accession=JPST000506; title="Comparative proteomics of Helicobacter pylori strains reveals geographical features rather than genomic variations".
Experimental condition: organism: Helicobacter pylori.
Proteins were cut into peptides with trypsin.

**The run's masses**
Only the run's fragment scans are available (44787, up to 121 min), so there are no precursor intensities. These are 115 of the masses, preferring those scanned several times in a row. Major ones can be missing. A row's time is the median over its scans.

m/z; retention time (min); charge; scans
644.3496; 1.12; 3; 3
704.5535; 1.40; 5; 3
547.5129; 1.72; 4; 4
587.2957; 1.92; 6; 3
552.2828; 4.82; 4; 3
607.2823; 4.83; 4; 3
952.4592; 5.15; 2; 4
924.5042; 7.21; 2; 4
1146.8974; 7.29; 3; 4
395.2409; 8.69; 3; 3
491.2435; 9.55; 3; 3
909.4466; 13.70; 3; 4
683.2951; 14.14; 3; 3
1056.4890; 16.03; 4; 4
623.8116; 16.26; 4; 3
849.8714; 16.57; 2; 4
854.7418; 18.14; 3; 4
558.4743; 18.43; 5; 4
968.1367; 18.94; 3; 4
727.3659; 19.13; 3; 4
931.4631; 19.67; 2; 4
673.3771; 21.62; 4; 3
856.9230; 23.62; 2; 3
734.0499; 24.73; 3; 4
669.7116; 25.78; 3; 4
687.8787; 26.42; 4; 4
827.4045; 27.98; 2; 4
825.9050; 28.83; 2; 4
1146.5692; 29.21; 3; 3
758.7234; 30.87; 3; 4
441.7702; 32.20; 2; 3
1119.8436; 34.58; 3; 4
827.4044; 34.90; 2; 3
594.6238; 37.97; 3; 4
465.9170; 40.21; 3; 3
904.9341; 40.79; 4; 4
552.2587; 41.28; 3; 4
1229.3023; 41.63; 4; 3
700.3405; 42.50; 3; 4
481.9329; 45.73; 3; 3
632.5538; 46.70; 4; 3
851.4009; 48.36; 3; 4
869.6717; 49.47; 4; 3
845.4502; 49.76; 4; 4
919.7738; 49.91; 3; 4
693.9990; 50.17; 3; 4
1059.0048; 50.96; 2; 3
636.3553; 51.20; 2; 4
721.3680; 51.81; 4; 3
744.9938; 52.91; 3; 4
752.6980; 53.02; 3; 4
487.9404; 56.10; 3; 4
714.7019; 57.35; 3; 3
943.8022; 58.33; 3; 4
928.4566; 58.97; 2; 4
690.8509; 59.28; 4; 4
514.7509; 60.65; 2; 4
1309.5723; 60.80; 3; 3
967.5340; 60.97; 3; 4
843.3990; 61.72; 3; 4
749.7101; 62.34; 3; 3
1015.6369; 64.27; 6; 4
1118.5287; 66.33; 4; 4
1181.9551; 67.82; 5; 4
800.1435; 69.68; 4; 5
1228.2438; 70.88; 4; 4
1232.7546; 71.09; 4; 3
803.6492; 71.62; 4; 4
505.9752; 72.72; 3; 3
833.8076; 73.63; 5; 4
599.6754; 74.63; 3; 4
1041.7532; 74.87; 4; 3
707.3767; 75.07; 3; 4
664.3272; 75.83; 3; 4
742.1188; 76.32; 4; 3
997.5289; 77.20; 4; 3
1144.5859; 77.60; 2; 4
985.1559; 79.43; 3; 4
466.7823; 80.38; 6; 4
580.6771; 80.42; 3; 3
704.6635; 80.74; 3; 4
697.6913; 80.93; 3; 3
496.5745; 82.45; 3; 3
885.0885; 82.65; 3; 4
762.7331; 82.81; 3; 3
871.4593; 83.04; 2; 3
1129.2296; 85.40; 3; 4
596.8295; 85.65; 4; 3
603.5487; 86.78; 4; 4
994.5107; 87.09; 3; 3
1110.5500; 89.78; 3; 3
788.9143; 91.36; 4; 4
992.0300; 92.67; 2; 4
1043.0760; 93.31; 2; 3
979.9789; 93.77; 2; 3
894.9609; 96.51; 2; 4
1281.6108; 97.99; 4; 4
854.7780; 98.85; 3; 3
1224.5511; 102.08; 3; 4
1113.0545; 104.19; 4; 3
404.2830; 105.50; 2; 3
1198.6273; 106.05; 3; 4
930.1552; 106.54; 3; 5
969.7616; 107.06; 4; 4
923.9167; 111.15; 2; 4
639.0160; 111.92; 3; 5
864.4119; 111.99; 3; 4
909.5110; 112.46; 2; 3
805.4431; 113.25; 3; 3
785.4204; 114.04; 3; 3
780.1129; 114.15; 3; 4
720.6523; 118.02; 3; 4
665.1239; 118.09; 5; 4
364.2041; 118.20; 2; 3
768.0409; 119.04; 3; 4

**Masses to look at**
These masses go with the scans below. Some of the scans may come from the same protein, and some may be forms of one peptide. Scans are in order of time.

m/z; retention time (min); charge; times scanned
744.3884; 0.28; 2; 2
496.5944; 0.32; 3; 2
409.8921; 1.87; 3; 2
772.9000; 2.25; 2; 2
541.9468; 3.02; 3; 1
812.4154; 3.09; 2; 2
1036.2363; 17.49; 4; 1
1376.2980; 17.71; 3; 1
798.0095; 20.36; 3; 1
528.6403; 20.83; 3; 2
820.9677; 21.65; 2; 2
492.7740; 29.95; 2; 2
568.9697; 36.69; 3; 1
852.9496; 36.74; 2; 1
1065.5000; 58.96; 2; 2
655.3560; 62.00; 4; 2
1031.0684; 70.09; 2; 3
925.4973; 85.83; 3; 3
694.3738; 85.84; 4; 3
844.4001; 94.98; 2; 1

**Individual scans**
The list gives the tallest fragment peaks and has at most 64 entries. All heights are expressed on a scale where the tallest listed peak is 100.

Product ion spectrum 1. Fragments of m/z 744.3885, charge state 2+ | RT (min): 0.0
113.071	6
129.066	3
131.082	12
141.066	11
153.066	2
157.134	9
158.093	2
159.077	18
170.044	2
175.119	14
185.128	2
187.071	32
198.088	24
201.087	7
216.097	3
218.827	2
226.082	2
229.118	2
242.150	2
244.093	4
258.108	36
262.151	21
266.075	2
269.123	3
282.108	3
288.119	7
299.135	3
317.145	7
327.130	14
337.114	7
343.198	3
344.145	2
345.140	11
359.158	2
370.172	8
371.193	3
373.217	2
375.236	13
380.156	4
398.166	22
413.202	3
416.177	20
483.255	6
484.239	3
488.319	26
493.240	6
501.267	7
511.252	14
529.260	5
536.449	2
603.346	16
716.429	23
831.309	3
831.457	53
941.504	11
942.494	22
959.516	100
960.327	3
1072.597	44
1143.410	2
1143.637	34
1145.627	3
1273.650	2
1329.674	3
Peptide call: GTGEAIQDLDLLSR
Estimated confidence: high
Next best: nothing close
From: Cell shape-determining protein MreB (mreB, A0A2A6WC03)
Identified fragments:
113.071	6	?
129.066	3	?
131.082	12	a2+
141.066	11	b2-H2O+
153.066	2	?
157.134	9	internal AI-CO
158.093	2	y1-NH3+
159.077	18	b2+
170.044	2	?
175.119	14	y1+
185.128	2	internal AI
187.071	32	internal GE
198.088	24	b3-H2O+
201.087	7	internal EA
216.097	3	b3+
218.827	2	?
226.082	2	?
229.118	2	internal DL
242.150	2	internal IQ
244.093	4	internal QD
258.108	36	internal GEA
262.151	21	y2+
266.075	2	?
269.123	3	?
282.108	3	?
288.119	7	internal TGE
299.135	3	?
317.145	7	a4+
327.130	14	b4-H2O+
337.114	7	?
343.198	3	?
344.145	2	internal DLD
345.140	11	b4+
359.158	2	internal TGEA
370.172	8	?
371.193	3	internal GEAI
373.217	2	?
375.236	13	y3+
380.156	4	?
398.166	22	b5-H2O+
413.202	3	?
416.177	20	b5+
483.255	6	?
484.239	3	?
488.319	26	y4+
493.240	6	?
501.267	7	a6+
511.252	14	b6-H2O+
529.260	5	b6+
536.449	2	?
603.346	16	y5+
716.429	23	y6+
831.309	3	?
831.457	53	y7+
941.504	11	y8-H2O+
942.494	22	y8-NH3+
959.516	100	y8+
960.327	3	?
1072.597	44	y9+
1143.410	2	?
1143.637	34	y10+
1145.627	3	?
1273.650	2	?
1329.674	3	?

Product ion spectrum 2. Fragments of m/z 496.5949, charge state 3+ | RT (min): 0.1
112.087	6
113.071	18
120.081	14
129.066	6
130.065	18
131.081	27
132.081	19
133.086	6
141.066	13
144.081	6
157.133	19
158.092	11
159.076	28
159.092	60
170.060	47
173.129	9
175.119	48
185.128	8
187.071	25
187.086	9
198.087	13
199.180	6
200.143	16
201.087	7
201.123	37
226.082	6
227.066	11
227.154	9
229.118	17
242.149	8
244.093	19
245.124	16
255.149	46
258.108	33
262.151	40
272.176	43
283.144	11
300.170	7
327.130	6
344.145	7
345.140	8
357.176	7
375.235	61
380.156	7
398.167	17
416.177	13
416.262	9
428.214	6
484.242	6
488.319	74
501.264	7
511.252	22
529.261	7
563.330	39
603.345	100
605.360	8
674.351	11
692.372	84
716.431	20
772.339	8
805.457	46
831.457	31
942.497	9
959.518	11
Same neutral mass as scan 1, in a different charge state and at about the same time. Recurring here: scan 1's y1+, y2+, y3+, y4+, y5+, y6+, y7+ and y8+.
Peptide call: GTGEAIQDLDLLSR
Estimated confidence: high
Next best: nothing close
From: Cell shape-determining protein MreB (mreB, A0A2A6WC03)
Identified fragments:
112.087	6	imm(R-NH3)
113.071	18	?
120.081	14	?
129.066	6	?
130.065	18	?
131.081	27	a2+
132.081	19	?
133.086	6	?
141.066	13	b2-H2O+
144.081	6	?
157.133	19	internal AI-CO
158.092	11	y1-NH3+
159.076	28	b2+
159.092	60	?
170.060	47	?
173.129	9	internal LS-CO
175.119	48	y1+
185.128	8	internal AI
187.071	25	internal GE
187.086	9	?
198.087	13	b3-H2O+
199.180	6	?
200.143	16	?
201.087	7	internal EA
201.123	37	internal LS
226.082	6	?
227.066	11	?
227.154	9	?
229.118	17	internal DL
242.149	8	internal IQ
244.093	19	internal QD
245.124	16	y2-NH3+
255.149	46	?
258.108	33	internal GEA
262.151	40	y2+
272.176	43	?
283.144	11	?
300.170	7	?
327.130	6	b4-H2O+
344.145	7	internal DLD
345.140	8	b4+
357.176	7	internal IQD
375.235	61	y3+
380.156	7	?
398.167	17	b5-H2O+
416.177	13	b5+
416.262	9	?
428.214	6	internal AIQD
484.242	6	?
488.319	74	y4+
501.264	7	a6+
511.252	22	b6-H2O+
529.261	7	b6+
563.330	39	?
603.345	100	y5+
605.360	8	?
674.351	11	?
692.372	84	?
716.431	20	y6+
772.339	8	b8+
805.457	46	?
831.457	31	y7+
942.497	9	y8-NH3+
959.518	11	y8+

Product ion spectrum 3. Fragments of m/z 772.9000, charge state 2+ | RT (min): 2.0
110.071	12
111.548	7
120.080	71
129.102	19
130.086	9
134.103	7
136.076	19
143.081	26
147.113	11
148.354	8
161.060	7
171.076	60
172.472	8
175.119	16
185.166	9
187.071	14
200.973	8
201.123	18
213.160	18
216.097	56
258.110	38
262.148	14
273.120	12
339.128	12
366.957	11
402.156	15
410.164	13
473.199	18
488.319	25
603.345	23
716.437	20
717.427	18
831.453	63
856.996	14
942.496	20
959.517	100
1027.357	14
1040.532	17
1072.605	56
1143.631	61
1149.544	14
Relative to scan 2, this peptide measures about 57.02 Da heavier. Recurring here: scan 2's y1+, y2+, y4+, y5+, y6+, y7+ and y8+. Shifted by that mass: that scan's b2+ to 216.097, b4+ to 402.156, b5+ to 473.199.
Peptide call: (cam)-GTGEAIQDLDLLSR
Estimated confidence: medium
Next best: nothing close
From: Cell shape-determining protein MreB (mreB, A0A2A6WC03), if the peptide is right
Identified fragments:
110.071	12	?
111.548	7	?
120.080	71	?
129.102	19	?
130.086	9	?
134.103	7	?
136.076	19	?
143.081	26	?
147.113	11	?
148.354	8	?
161.060	7	?
171.076	60	?
172.472	8	?
175.119	16	y1+
185.166	9	?
187.071	14	internal GE
200.973	8	?
201.123	18	internal LS
213.160	18	?
216.097	56	b2+
258.110	38	internal GEA
262.148	14	y2+
273.120	12	b3+
339.128	12	?
366.957	11	?
402.156	15	b4+
410.164	13	?
473.199	18	b5+
488.319	25	y4+
603.345	23	y5+
716.437	20	y6+
717.427	18	?
831.453	63	y7+
856.996	14	?
942.496	20	y8-NH3+
959.517	100	y8+
1027.357	14	?
1040.532	17	?
1072.605	56	y9+
1143.631	61	y10+
1149.544	14	?

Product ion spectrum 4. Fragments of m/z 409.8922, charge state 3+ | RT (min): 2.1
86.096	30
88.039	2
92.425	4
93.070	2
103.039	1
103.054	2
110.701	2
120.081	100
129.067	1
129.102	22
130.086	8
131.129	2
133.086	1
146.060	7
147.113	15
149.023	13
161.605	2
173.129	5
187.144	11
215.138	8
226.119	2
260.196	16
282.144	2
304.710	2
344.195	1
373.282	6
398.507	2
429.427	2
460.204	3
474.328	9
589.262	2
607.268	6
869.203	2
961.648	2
Peptide call: DKTDFFTILK
Estimated confidence: high
Next best: nothing close
From: Outer-membrane lipoprotein carrier protein (lolA, Q9ZL58)
Identified fragments:
86.096	30	imm(L/I)
88.039	2	a1+
92.425	4	?
93.070	2	?
103.039	1	?
103.054	2	?
110.701	2	?
120.081	100	imm(F)
129.067	1	?
129.102	22	y1-H2O+
130.086	8	y1-NH3+
131.129	2	?
133.086	1	?
146.060	7	?
147.113	15	y1+
149.023	13	?
161.605	2	?
173.129	5	?
187.144	11	y3++
215.138	8	internal TI
226.119	2	b2-H2O+
260.196	16	y2+
282.144	2	?
304.710	2	?
344.195	1	?
373.282	6	y3+
398.507	2	?
429.427	2	?
460.204	3	b4+
474.328	9	y4+
589.262	2	b5-H2O+
607.268	6	b5+
869.203	2	?
961.648	2	?

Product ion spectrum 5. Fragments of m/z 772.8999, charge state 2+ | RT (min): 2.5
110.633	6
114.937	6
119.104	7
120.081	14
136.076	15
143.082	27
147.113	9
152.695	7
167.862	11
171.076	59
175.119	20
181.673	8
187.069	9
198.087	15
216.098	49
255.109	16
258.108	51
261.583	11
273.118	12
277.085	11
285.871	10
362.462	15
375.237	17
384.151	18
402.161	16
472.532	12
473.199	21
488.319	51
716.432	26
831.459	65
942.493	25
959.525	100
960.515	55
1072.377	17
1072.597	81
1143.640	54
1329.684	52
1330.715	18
Peptide call: (cam)-GTGEAIQDLDLLSR
Estimated confidence: low
Next best: nothing close
From: Cell shape-determining protein MreB (mreB, A0A2A6WC03), if the peptide is right
Identified fragments:
110.633	6	?
114.937	6	?
119.104	7	?
120.081	14	?
136.076	15	?
143.082	27	?
147.113	9	?
152.695	7	?
167.862	11	?
171.076	59	?
175.119	20	y1+
181.673	8	?
187.069	9	?
198.087	15	b2-H2O+
216.098	49	b2+
255.109	16	b3-H2O+
258.108	51	internal GEA
261.583	11	?
273.118	12	b3+
277.085	11	?
285.871	10	?
362.462	15	?
375.237	17	y3+
384.151	18	b4-H2O+
402.161	16	b4+
472.532	12	?
473.199	21	b5+
488.319	51	y4+
716.432	26	y6+
831.459	65	y7+
942.493	25	y8-NH3+
959.525	100	y8+
960.515	55	?
1072.377	17	?
1072.597	81	y9+
1143.640	54	y10+
1329.684	52	y12+
1330.715	18	?

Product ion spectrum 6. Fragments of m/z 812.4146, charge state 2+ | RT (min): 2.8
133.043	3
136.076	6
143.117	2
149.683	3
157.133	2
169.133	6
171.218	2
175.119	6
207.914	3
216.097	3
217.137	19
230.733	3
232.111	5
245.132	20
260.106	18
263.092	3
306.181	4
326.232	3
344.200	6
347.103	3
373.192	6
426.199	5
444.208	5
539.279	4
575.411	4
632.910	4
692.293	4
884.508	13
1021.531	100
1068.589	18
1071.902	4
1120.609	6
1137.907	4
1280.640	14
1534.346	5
Peptide call: IMVC(cam)VPYGLTSVER
Estimated confidence: fairly high
Next best: nothing close
From: Cell shape-determining protein MreB (mreB, A0A2A6WC03)
Identified fragments:
133.043	3	imm(C(cam))
136.076	6	imm(Y)
143.117	2	?
149.683	3	?
157.133	2	?
169.133	6	?
171.218	2	?
175.119	6	y1+
207.914	3	?
216.097	3	?
217.137	19	a2+
230.733	3	?
232.111	5	internal VC(cam)-CO
245.132	20	b2+
260.106	18	internal VC(cam)
263.092	3	?
306.181	4	?
326.232	3	?
344.200	6	b3+
347.103	3	?
373.192	6	?
426.199	5	?
444.208	5	?
539.279	4	?
575.411	4	?
632.910	4	?
692.293	4	?
884.508	13	?
1021.531	100	y9+
1068.589	18	?
1071.902	4	?
1120.609	6	y10+
1137.907	4	?
1280.640	14	y11+
1534.346	5	?

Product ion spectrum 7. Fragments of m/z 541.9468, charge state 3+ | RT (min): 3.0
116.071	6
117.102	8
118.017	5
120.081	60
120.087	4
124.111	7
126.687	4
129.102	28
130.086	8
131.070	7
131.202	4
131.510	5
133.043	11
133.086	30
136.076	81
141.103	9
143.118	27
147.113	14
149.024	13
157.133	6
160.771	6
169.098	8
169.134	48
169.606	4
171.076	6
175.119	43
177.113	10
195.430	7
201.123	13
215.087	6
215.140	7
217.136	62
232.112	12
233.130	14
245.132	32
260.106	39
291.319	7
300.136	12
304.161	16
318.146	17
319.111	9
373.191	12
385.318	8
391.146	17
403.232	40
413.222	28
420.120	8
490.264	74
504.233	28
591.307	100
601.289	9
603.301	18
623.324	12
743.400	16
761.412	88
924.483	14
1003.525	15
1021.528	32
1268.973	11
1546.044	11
The same neutral mass as scan 6, in a different charge state and at about the same time. The peaks in common include that scan's b2+, y1+ and y9+.
Peptide call: IMVC(cam)VPYGLTSVER
Estimated confidence: high
Next best: nothing close
From: Cell shape-determining protein MreB (mreB, A0A2A6WC03)
Identified fragments:
116.071	6	?
117.102	8	?
118.017	5	?
120.081	60	?
120.087	4	?
124.111	7	?
126.687	4	?
129.102	28	?
130.086	8	?
131.070	7	?
131.202	4	?
131.510	5	?
133.043	11	imm(C(cam))
133.086	30	?
136.076	81	imm(Y)
141.103	9	?
143.118	27	?
147.113	14	?
149.024	13	?
157.133	6	?
160.771	6	?
169.098	8	?
169.134	48	?
169.606	4	?
171.076	6	?
175.119	43	y1+
177.113	10	?
195.430	7	?
201.123	13	?
215.087	6	?
215.140	7	internal LT
217.136	62	a2+
232.112	12	internal VC(cam)-CO
233.130	14	?
245.132	32	b2+
260.106	39	internal VC(cam)
291.319	7	?
300.136	12	?
304.161	16	y2+
318.146	17	internal PYG
319.111	9	?
373.191	12	?
385.318	8	?
391.146	17	internal MVC(cam)
403.232	40	y3+
413.222	28	?
420.120	8	?
490.264	74	y4+
504.233	28	b4+
591.307	100	y5+
601.289	9	?
603.301	18	b5+
623.324	12	?
743.400	16	y7-H2O+
761.412	88	y7+
924.483	14	y8+
1003.525	15	y9-H2O+
1021.528	32	y9+
1268.973	11	?
1546.044	11	?

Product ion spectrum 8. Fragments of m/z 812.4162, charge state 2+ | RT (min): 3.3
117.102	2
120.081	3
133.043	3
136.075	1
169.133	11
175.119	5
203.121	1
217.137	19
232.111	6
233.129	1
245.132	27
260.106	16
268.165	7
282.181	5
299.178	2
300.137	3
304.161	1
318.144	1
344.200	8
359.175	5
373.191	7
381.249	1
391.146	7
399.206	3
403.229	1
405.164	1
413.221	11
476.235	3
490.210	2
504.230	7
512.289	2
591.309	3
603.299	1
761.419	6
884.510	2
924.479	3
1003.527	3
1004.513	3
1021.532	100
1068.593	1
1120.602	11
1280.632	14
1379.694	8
Same neutral mass as scan 7, in a different charge state and at about the same time. Shared peaks include scan 7's b5+, y1+, y2+, y3+, y5+, y7+, y8+ and y9+.
Peptide call: IMVC(cam)VPYGLTSVER
Estimated confidence: high
Next best: nothing close
From: Cell shape-determining protein MreB (mreB, A0A2A6WC03)
Identified fragments:
117.102	2	?
120.081	3	?
133.043	3	imm(C(cam))
136.075	1	imm(Y)
169.133	11	?
175.119	5	y1+
203.121	1	?
217.137	19	a2+
232.111	6	internal VC(cam)-CO
233.129	1	?
245.132	27	b2+
260.106	16	internal VC(cam)
268.165	7	?
282.181	5	?
299.178	2	?
300.137	3	?
304.161	1	y2+
318.144	1	internal PYG
344.200	8	b3+
359.175	5	internal VC(cam)V
373.191	7	?
381.249	1	?
391.146	7	internal MVC(cam)
399.206	3	?
403.229	1	y3+
405.164	1	?
413.221	11	?
476.235	3	a4+
490.210	2	?
504.230	7	b4+
512.289	2	?
591.309	3	y5+
603.299	1	b5+
761.419	6	y7+
884.510	2	?
924.479	3	y8+
1003.527	3	y9-H2O+
1004.513	3	y9-NH3+
1021.532	100	y9+
1068.593	1	?
1120.602	11	y10+
1280.632	14	y11+
1379.694	8	y12+

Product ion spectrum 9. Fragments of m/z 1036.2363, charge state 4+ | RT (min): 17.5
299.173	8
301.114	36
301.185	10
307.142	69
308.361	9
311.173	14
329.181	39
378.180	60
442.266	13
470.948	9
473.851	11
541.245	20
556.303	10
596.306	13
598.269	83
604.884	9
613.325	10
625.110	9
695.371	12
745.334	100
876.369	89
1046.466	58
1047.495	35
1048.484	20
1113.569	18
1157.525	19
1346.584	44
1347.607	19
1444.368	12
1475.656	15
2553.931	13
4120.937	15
Peptide call: SAAVLNGVGEQSP(ox)DINQGVDREDGEIGAGDQGLMFGYAC(cam)K with an M+1 precursor
Estimated confidence: fairly high
Next best: nothing close
From: S-adenosylmethionine synthase (metK, P56460)
Identified fragments:
299.173	8	internal QGL
301.114	36	internal GDQ
301.185	10	a4+
307.142	69	y2+
308.361	9	?
311.173	14	b4-H2O+
329.181	39	b4+
378.180	60	y3+
442.266	13	b5+
470.948	9	?
473.851	11	?
541.245	20	y4+
556.303	10	b6+
596.306	13	b7-NH3+
598.269	83	y5+
604.884	9	?
613.325	10	b7+
625.110	9	?
695.371	12	b8-NH3+
745.334	100	y6+
876.369	89	y7+
1046.466	58	y9+
1047.495	35	?
1048.484	20	?
1113.569	18	b12+
1157.525	19	y10-NH3+
1346.584	44	y12+
1347.607	19	?
1444.368	12	?
1475.656	15	b30-NH3++
2553.931	13	?
4120.937	15	?

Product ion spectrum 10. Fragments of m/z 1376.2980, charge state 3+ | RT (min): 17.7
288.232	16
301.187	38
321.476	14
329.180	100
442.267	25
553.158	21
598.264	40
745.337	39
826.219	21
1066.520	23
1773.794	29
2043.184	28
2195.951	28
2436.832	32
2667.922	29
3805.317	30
Peptide call: SAAVLN(deam)GVGEQSPDINQGVDREDGEIGAGDQGLMFGYAC(cam)K with an M+1 precursor
Estimated confidence: low
Next best: SAAVLNGVGEQSPDIN(deam)QGVDREDGEIGAGDQGLMFGYAC(cam)K with an M+1 precursor [very low]
From: S-adenosylmethionine synthase (metK, P56460), if the peptide is right
Identified fragments, assuming the first:
288.232	16	?
301.187	38	a4+
321.476	14	?
329.180	100	b4+
442.267	25	b5+
553.158	21	?
598.264	40	y5+
745.337	39	y6+
826.219	21	?
1066.520	23	?
1773.794	29	y17+
2043.184	28	?
2195.951	28	?
2436.832	32	?
2667.922	29	?
3805.317	30	?

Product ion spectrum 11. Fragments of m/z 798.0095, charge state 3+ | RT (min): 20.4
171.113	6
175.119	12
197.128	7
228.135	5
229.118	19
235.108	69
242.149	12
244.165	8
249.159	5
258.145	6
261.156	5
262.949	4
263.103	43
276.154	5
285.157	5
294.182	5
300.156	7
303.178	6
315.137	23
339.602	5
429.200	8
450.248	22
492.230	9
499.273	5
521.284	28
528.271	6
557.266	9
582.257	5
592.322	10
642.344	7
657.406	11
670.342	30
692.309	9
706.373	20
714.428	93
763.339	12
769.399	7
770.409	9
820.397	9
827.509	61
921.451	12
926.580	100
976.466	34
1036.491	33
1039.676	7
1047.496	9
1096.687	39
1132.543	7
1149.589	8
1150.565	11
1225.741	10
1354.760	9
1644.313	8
Peptide call: DFLDADNEC(cam)YLDTNNAAFQR
Estimated confidence: high
Next best: nothing close
From: a variant or close relative of Cytosine-specific methyltransferase (HPKE_12830, A0A7G1HNX1)
Identified fragments:
171.113	6	?
175.119	12	y1+
197.128	7	?
228.135	5	?
229.118	19	?
235.108	69	a2+
242.149	12	?
244.165	8	?
249.159	5	?
258.145	6	?
261.156	5	?
262.949	4	?
263.103	43	b2+
276.154	5	?
285.157	5	?
294.182	5	?
300.156	7	internal LDA
303.178	6	y2+
315.137	23	?
339.602	5	?
429.200	8	?
450.248	22	y3+
492.230	9	?
499.273	5	?
521.284	28	y4+
528.271	6	?
557.266	9	?
582.257	5	?
592.322	10	y5+
642.344	7	?
657.406	11	?
670.342	30	?
692.309	9	?
706.373	20	?
714.428	93	?
763.339	12	?
769.399	7	?
770.409	9	?
820.397	9	?
827.509	61	?
921.451	12	y8+
926.580	100	?
976.466	34	?
1036.491	33	y9+
1039.676	7	?
1047.496	9	?
1096.687	39	?
1132.543	7	y10-NH3+
1149.589	8	?
1150.565	11	?
1225.741	10	?
1354.760	9	?
1644.313	8	?

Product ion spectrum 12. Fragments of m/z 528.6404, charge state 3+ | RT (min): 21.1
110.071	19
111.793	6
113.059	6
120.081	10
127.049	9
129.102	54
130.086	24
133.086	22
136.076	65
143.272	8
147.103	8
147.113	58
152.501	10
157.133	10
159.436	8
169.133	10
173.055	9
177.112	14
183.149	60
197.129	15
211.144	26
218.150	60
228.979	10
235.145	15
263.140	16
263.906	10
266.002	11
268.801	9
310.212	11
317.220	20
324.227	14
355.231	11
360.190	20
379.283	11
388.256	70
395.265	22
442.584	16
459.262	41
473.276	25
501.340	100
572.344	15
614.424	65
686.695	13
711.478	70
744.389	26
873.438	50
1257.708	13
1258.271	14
Peptide call: LPVYVGDEPLLAVAK
Estimated confidence: high
Next best: nothing close
From: Cell shape-determining protein MreB (mreB, A0A2A6WC03)
Identified fragments:
110.071	19	?
111.793	6	?
113.059	6	?
120.081	10	?
127.049	9	?
129.102	54	y1-H2O+
130.086	24	y1-NH3+
133.086	22	?
136.076	65	imm(Y)
143.272	8	?
147.103	8	?
147.113	58	y1+
152.501	10	?
157.133	10	?
159.436	8	?
169.133	10	internal PV-CO
173.055	9	internal GD
177.112	14	?
183.149	60	a2+
197.129	15	internal PV
211.144	26	b2+
218.150	60	y2+
228.979	10	?
235.145	15	internal VY-CO
263.140	16	internal VY
263.906	10	?
266.002	11	?
268.801	9	?
310.212	11	b3+
317.220	20	y3+
324.227	14	internal PLL
355.231	11	?
360.190	20	internal PVY
379.283	11	?
388.256	70	y4+
395.265	22	internal PLLA
442.584	16	?
459.262	41	internal PVYV
473.276	25	b4+
501.340	100	y5+
572.344	15	b5+
614.424	65	y6+
686.695	13	?
711.478	70	y7+
744.389	26	b7+
873.438	50	b8+
1257.708	13	?
1258.271	14	?

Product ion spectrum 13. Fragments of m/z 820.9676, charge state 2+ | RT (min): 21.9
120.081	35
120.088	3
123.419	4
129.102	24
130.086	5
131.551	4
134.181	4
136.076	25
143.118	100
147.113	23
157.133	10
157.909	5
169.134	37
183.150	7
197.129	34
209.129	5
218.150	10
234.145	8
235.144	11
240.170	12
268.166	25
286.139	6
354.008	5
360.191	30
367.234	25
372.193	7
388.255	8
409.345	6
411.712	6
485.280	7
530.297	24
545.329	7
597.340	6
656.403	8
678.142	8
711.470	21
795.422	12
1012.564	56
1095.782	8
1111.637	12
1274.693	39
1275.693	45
Compared with scan 12, the neutral mass is about 57.02 Da heavier. Recurring here: scan 12's y1+, y2+, y4+ and y7+. Shifted by that mass: that scan's b2+ to 268.166, b3+ to 367.234, b4+ to 530.297.
Peptide call: (cam)-LPVYVGDEPLLAVAK
Estimated confidence: medium
Next best: nothing close
From: Cell shape-determining protein MreB (mreB, A0A2A6WC03), if the peptide is right
Identified fragments:
120.081	35	?
120.088	3	?
123.419	4	?
129.102	24	y1-H2O+
130.086	5	y1-NH3+
131.551	4	?
134.181	4	?
136.076	25	imm(Y)
143.118	100	a1+
147.113	23	y1+
157.133	10	?
157.909	5	?
169.134	37	internal PV-CO
183.150	7	?
197.129	34	internal PV
209.129	5	?
218.150	10	y2+
234.145	8	?
235.144	11	?
240.170	12	a2+
268.166	25	b2+
286.139	6	?
354.008	5	?
360.191	30	internal PVY
367.234	25	b3+
372.193	7	?
388.255	8	y4+
409.345	6	?
411.712	6	?
485.280	7	?
530.297	24	b4+
545.329	7	?
597.340	6	?
656.403	8	?
678.142	8	?
711.470	21	y7+
795.422	12	?
1012.564	56	y10+
1095.782	8	?
1111.637	12	y11+
1274.693	39	y12+
1275.693	45	y12+ M+1

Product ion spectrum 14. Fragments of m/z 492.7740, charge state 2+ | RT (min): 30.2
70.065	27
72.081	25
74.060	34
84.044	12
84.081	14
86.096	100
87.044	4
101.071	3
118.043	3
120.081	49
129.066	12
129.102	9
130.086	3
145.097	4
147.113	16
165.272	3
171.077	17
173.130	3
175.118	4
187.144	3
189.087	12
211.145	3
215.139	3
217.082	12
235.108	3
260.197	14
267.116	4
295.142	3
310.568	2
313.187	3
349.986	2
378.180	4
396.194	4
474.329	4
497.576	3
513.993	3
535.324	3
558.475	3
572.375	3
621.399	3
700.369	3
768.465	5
Against scan 4, this peptide measures about 243.12 Da lighter. Recurring here: scan 4's y1+, y2+ and y4+. Moved by the same mass: scan 4's b4+ to 217.082 (b2+ here).
Peptide call: TDFFTILK
Estimated confidence: high
Next best: nothing close
From: Outer-membrane lipoprotein carrier protein (lolA, Q9ZL58)
Identified fragments:
70.065	27	?
72.081	25	?
74.060	34	a1+
84.044	12	?
84.081	14	imm(K-NH3)
86.096	100	imm(L/I)
87.044	4	?
101.071	3	?
118.043	3	?
120.081	49	imm(F)
129.066	12	?
129.102	9	y1-H2O+
130.086	3	y1-NH3+
145.097	4	?
147.113	16	y1+
165.272	3	?
171.077	17	?
173.130	3	?
175.118	4	?
187.144	3	internal TI-CO
189.087	12	a2+
211.145	3	?
215.139	3	internal TI
217.082	12	b2+
235.108	3	?
260.197	14	y2+
267.116	4	?
295.142	3	internal FF
310.568	2	?
313.187	3	?
349.986	2	?
378.180	4	internal FFT-H2O
396.194	4	internal FFT
474.329	4	y4+
497.576	3	?
513.993	3	?
535.324	3	?
558.475	3	?
572.375	3	?
621.399	3	y5+
700.369	3	?
768.465	5	y6+

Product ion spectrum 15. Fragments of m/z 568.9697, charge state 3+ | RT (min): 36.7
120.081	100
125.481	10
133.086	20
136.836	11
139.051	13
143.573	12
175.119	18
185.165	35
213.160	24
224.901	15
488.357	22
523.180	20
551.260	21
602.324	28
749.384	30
Peptide call: VLDLGSGSGAVFNALER
Estimated confidence: fairly high
Next best: nothing close
From: Methyltransferase domain-containing protein (RGC63_05720, A0AAW9KDB5)
Identified fragments:
120.081	100	imm(F)
125.481	10	?
133.086	20	?
136.836	11	?
139.051	13	?
143.573	12	?
175.119	18	y1+
185.165	35	a2+
213.160	24	b2+
224.901	15	?
488.357	22	?
523.180	20	?
551.260	21	?
602.324	28	y5+
749.384	30	y6+

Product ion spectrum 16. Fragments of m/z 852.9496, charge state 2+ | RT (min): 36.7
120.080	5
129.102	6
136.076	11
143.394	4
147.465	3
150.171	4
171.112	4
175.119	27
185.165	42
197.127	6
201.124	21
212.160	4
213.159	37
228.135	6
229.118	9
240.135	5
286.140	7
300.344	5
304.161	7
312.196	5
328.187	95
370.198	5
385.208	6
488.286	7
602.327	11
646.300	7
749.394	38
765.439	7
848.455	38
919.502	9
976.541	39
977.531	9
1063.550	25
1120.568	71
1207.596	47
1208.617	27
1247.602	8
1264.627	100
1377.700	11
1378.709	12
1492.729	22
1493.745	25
The same neutral mass as scan 15, at another charge and at about the same time. The peaks in common include that scan's b2+, y1+, y5+ and y6+.
Peptide call: VLDLGSGSGAVFNALER
Estimated confidence: high
Next best: nothing close
From: Methyltransferase domain-containing protein (RGC63_05720, A0AAW9KDB5)
Identified fragments:
120.080	5	imm(F)
129.102	6	?
136.076	11	?
143.394	4	?
147.465	3	?
150.171	4	?
171.112	4	internal LG
175.119	27	y1+
185.165	42	a2+
197.127	6	?
201.124	21	internal LD-CO
212.160	4	?
213.159	37	b2+
228.135	6	internal GAV
229.118	9	internal LD
240.135	5	?
286.140	7	internal DLG
300.344	5	?
304.161	7	y2+
312.196	5	?
328.187	95	b3+
370.198	5	?
385.208	6	?
488.286	7	y4+
602.327	11	y5+
646.300	7	?
749.394	38	y6+
765.439	7	?
848.455	38	y7+
919.502	9	y8+
976.541	39	?
977.531	9	?
1063.550	25	y10+
1120.568	71	y11+
1207.596	47	y12+
1208.617	27	?
1247.602	8	y13-NH3+
1264.627	100	y13+
1377.700	11	y14+
1378.709	12	y14+ M+1
1492.729	22	y15+
1493.745	25	y15+ M+1

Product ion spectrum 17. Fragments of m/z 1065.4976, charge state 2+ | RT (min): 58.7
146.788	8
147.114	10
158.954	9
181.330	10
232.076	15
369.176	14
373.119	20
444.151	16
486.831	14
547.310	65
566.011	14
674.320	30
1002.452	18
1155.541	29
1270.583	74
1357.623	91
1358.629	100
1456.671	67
Peptide call: VAC(cam)ETLVSN(deam)GFC(cam)MITGELK
Estimated confidence: fairly high
Next best: nothing close
From: S-adenosylmethionine synthase (metK, P56460)
Identified fragments:
146.788	8	?
147.114	10	y1+
158.954	9	?
181.330	10	?
232.076	15	internal AC(cam)
369.176	14	?
373.119	20	?
444.151	16	?
486.831	14	?
547.310	65	y5+
566.011	14	?
674.320	30	b6+
1002.452	18	?
1155.541	29	y10+
1270.583	74	y11+
1357.623	91	y12+
1358.629	100	y12+ M+1
1456.671	67	y13+

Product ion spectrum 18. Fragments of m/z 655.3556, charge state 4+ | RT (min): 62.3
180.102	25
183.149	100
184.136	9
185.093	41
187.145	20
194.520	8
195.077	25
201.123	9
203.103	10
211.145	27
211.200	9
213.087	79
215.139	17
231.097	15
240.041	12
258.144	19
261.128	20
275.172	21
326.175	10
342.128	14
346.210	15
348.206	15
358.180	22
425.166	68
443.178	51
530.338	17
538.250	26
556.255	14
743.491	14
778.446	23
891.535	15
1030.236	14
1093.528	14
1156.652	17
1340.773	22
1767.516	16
Peptide call: ETETLM(ox)PLPIHLAHQLTFALAQK
Estimated confidence: fairly high
Next best: nothing close
From: S-adenosylmethionine synthase (metK, P56460)
Identified fragments:
180.102	25	?
183.149	100	?
184.136	9	?
185.093	41	?
187.145	20	?
194.520	8	?
195.077	25	?
201.123	9	?
203.103	10	a2+
211.145	27	?
211.200	9	?
213.087	79	b2-H2O+
215.139	17	?
231.097	15	b2+
240.041	12	?
258.144	19	y2-NH3+
261.128	20	?
275.172	21	y2+
326.175	10	?
342.128	14	b3-H2O+
346.210	15	y3+
348.206	15	internal PIH
358.180	22	internal LM(ox)P
425.166	68	?
443.178	51	b4-H2O+
530.338	17	y5+
538.250	26	?
556.255	14	b5-H2O+
743.491	14	?
778.446	23	y7+
891.535	15	y8+
1030.236	14	?
1093.528	14	?
1156.652	17	y10+
1340.773	22	y12+
1767.516	16	?

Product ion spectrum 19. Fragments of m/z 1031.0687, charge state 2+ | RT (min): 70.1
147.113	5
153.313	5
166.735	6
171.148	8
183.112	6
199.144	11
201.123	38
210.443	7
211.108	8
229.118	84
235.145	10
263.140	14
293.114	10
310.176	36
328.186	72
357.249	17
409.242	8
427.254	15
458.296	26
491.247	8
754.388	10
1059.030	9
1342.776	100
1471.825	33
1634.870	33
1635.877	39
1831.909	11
Peptide call: EVVVYEPNLFQATITPLK
Estimated confidence: fairly high
Next best: nothing close
From: Outer-membrane lipoprotein carrier protein (lolA, Q9ZL58)
Identified fragments:
147.113	5	y1+
153.313	5	?
166.735	6	?
171.148	8	internal VV-CO
183.112	6	?
199.144	11	internal VV
201.123	38	a2+
210.443	7	?
211.108	8	b2-H2O+
229.118	84	b2+
235.145	10	internal VY-CO
263.140	14	internal VY
293.114	10	internal YE
310.176	36	b3-H2O+
328.186	72	b3+
357.249	17	y3+
409.242	8	b4-H2O+
427.254	15	b4+
458.296	26	y4+
491.247	8	internal VVYE
754.388	10	?
1059.030	9	?
1342.776	100	y12+
1471.825	33	y13+
1634.870	33	y14+
1635.877	39	y14+ M+1
1831.909	11	?

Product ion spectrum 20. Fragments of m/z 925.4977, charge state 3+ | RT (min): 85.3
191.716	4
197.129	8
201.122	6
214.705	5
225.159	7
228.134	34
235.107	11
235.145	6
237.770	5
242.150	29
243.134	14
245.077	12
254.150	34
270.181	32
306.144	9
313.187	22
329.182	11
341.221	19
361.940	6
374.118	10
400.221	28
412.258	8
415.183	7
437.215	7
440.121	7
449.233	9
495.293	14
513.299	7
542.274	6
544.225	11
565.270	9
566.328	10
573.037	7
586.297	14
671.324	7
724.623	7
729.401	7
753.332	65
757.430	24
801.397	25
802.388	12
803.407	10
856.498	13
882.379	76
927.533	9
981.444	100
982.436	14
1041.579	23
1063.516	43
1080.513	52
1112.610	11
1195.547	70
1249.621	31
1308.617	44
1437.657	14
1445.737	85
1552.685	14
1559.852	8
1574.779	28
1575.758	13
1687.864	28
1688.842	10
Peptide call: ATVQLAYAIGVIEPVSVYVNTHNTSK
Estimated confidence: fairly high
Next best: nothing close
From: a variant or close relative of S-adenosylmethionine synthase (metK, P56460)
Identified fragments:
191.716	4	?
197.129	8	?
201.122	6	?
214.705	5	?
225.159	7	?
228.134	34	?
235.107	11	?
235.145	6	?
237.770	5	?
242.150	29	internal AIG
243.134	14	?
245.077	12	?
254.150	34	b3-H2O+
270.181	32	internal IGV
306.144	9	internal AYA
313.187	22	internal QLA
329.182	11	internal TVQ
341.221	19	internal VQL
361.940	6	?
374.118	10	?
400.221	28	b4+
412.258	8	internal VQLA
415.183	7	?
437.215	7	?
440.121	7	?
449.233	9	y4+
495.293	14	b5-H2O+
513.299	7	b5+
542.274	6	?
544.225	11	?
565.270	9	?
566.328	10	b6-H2O+
573.037	7	?
586.297	14	y5+
671.324	7	?
724.623	7	?
729.401	7	b7-H2O+
753.332	65	?
757.430	24	?
801.397	25	y7+
802.388	12	?
803.407	10	?
856.498	13	?
882.379	76	?
927.533	9	?
981.444	100	?
982.436	14	?
1041.579	23	?
1063.516	43	y9+
1080.513	52	?
1112.610	11	?
1195.547	70	?
1249.621	31	y11+
1308.617	44	?
1437.657	14	?
1445.737	85	y13+
1552.685	14	?
1559.852	8	?
1574.779	28	y14+
1575.758	13	?
1687.864	28	y15+
1688.842	10	?

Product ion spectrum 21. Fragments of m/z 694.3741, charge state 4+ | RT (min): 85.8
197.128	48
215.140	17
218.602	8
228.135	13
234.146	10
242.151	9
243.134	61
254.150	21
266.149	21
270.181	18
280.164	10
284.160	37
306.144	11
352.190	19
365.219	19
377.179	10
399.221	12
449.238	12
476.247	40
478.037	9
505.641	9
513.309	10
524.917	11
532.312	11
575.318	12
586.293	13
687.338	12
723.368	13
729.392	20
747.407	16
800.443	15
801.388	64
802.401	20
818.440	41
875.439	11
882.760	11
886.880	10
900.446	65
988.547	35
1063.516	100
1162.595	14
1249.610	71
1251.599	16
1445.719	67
The same neutral mass as scan 20, in a different charge state. Recurring here: scan 20's b5+, y4+, y5+, y7+, y9+, y11+ and y13+.
Peptide call: ATVQLAYAIGVIEPVSVYVNTHNTSK
Estimated confidence: high
Next best: nothing close
From: a variant or close relative of S-adenosylmethionine synthase (metK, P56460)
Identified fragments:
197.128	48	internal PV
215.140	17	internal IE-CO
218.602	8	?
228.135	13	internal VQ
234.146	10	y2+
242.151	9	internal QL
243.134	61	internal IE
254.150	21	b3-H2O+
266.149	21	internal PVS-H2O
270.181	18	internal IGV
280.164	10	?
284.160	37	internal PVS
306.144	11	internal AYA
352.190	19	?
365.219	19	?
377.179	10	internal YVN
399.221	12	internal GVIE
449.238	12	y4+
476.247	40	internal QLAY
478.037	9	?
505.641	9	?
513.309	10	b5+
524.917	11	?
532.312	11	?
575.318	12	?
586.293	13	y5+
687.338	12	y6+
723.368	13	y13++
729.392	20	b7-H2O+
747.407	16	b7+
800.443	15	b8-H2O+
801.388	64	y7+
802.401	20	?
818.440	41	b8+
875.439	11	?
882.760	11	?
886.880	10	?
900.446	65	y8+
988.547	35	b10+
1063.516	100	y9+
1162.595	14	y10+
1249.610	71	y11+
1251.599	16	?
1445.719	67	y13+

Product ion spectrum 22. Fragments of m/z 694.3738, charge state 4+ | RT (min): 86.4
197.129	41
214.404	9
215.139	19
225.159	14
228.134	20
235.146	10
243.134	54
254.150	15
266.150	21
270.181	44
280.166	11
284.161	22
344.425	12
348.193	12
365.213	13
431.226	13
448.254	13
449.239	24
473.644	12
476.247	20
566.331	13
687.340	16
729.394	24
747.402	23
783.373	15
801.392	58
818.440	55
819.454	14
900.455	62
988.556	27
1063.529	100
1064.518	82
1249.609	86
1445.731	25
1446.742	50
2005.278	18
Same precursor as scan 21. Recurring here: that scan's b10+, y4+, y6+, y7+, y8+, y9+, y11+ and y13+.
Peptide call: ATVQLAYAIGVIEPVSVYVNTHNTSK
Estimated confidence: fairly high
Next best: nothing close
From: a variant or close relative of S-adenosylmethionine synthase (metK, P56460)
Identified fragments:
197.129	41	internal PV
214.404	9	?
215.139	19	internal IE-CO
225.159	14	?
228.134	20	internal VQ
235.146	10	?
243.134	54	internal IE
254.150	15	b3-H2O+
266.150	21	internal PVS-H2O
270.181	44	internal IGV
280.166	11	?
284.161	22	internal PVS
344.425	12	?
348.193	12	internal LAY
365.213	13	?
431.226	13	y4-H2O+
448.254	13	?
449.239	24	y4+
473.644	12	?
476.247	20	internal QLAY
566.331	13	b6-H2O+
687.340	16	y6+
729.394	24	b7-H2O+
747.402	23	b7+
783.373	15	y7-H2O+
801.392	58	y7+
818.440	55	b8+
819.454	14	?
900.455	62	y8+
988.556	27	b10+
1063.529	100	y9+
1064.518	82	?
1249.609	86	y11+
1445.731	25	y13+
1446.742	50	?
2005.278	18	?

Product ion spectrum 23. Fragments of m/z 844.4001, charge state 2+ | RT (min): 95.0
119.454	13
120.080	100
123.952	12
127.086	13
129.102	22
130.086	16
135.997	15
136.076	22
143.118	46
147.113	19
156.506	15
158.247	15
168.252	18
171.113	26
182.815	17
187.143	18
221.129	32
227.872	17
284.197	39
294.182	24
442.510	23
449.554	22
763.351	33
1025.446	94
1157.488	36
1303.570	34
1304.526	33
Peptide call: GILTFMDFC(cam)SGIGGGR
Estimated confidence: fairly high
Next best: nothing close
From: Cytosine-specific methyltransferase (HPKE_12830, A0A7G1HNX1)
Identified fragments:
119.454	13	?
120.080	100	imm(F)
123.952	12	?
127.086	13	?
129.102	22	?
130.086	16	?
135.997	15	?
136.076	22	?
143.118	46	a2+
147.113	19	?
156.506	15	?
158.247	15	?
168.252	18	?
171.113	26	b2+
182.815	17	?
187.143	18	?
221.129	32	?
227.872	17	?
284.197	39	b3+
294.182	24	?
442.510	23	?
449.554	22	?
763.351	33	y8+
1025.446	94	y10+
1157.488	36	?
1303.570	34	?
1304.526	33	?

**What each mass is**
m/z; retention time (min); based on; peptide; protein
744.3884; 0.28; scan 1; GTGEAIQDLDLLSR; mreB
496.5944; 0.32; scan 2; GTGEAIQDLDLLSR; mreB
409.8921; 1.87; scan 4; DKTDFFTILK; lolA
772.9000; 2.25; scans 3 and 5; (cam)-GTGEAIQDLDLLSR (uncertain); mreB, if the peptide is right
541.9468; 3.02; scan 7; IMVC(cam)VPYGLTSVER; mreB
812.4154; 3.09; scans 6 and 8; IMVC(cam)VPYGLTSVER; mreB
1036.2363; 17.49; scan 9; SAAVLNGVGEQSP(ox)DINQGVDREDGEIGAGDQGLMFGYAC(cam)K with an M+1 precursor; metK
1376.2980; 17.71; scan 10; SAAVLN(deam)GVGEQSPDINQGVDREDGEIGAGDQGLMFGYAC(cam)K with an M+1 precursor (only a guess); metK, if the peptide is right
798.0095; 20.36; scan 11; DFLDADNEC(cam)YLDTNNAAFQR; a variant or close relative of Cytosine-specific methyltransferase (A0A7G1HNX1)
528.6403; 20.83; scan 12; LPVYVGDEPLLAVAK; mreB
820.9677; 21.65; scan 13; (cam)-LPVYVGDEPLLAVAK (uncertain); mreB, if the peptide is right
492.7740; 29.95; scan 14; TDFFTILK; lolA
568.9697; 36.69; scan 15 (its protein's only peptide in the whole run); VLDLGSGSGAVFNALER; Methyltransferase domain-containing protein (A0AAW9KDB5) (rests on one peptide)
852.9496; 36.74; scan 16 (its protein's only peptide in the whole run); VLDLGSGSGAVFNALER; Methyltransferase domain-containing protein (A0AAW9KDB5) (rests on one peptide)
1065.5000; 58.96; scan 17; VAC(cam)ETLVSN(deam)GFC(cam)MITGELK; metK
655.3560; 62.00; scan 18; ETETLM(ox)PLPIHLAHQLTFALAQK; metK
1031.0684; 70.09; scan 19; EVVVYEPNLFQATITPLK; lolA
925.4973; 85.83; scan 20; ATVQLAYAIGVIEPVSVYVNTHNTSK; a variant or close relative of metK
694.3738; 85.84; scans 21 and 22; ATVQLAYAIGVIEPVSVYVNTHNTSK; a variant or close relative of metK
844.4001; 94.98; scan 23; GILTFMDFC(cam)SGIGGGR; Cytosine-specific methyltransferase (A0A7G1HNX1)

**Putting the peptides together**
- Scans 1, 2, 6, 7, 8 and 12: 3 peptides of Cell shape-determining protein MreB (mreB, A0A2A6WC03). These scans cover residues 111-124 and 314-342 of its 347 residues. Scans 3, 5 and 13 may belong here too.
- Scans 4, 14 and 19: 3 peptides of Outer-membrane lipoprotein carrier protein (lolA, Q9ZL58). These scans cover residues 84-111 of its 184 residues.
- Scans 9, 17, 18, 20, 21 and 22: 4 peptides of S-adenosylmethionine synthase (metK, P56460) or of its close relatives. Scan 10 may belong here too.
- Scans 11 and 23: 2 peptides of Cytosine-specific methyltransferase (HPKE_12830, A0A7G1HNX1) or of its close relatives.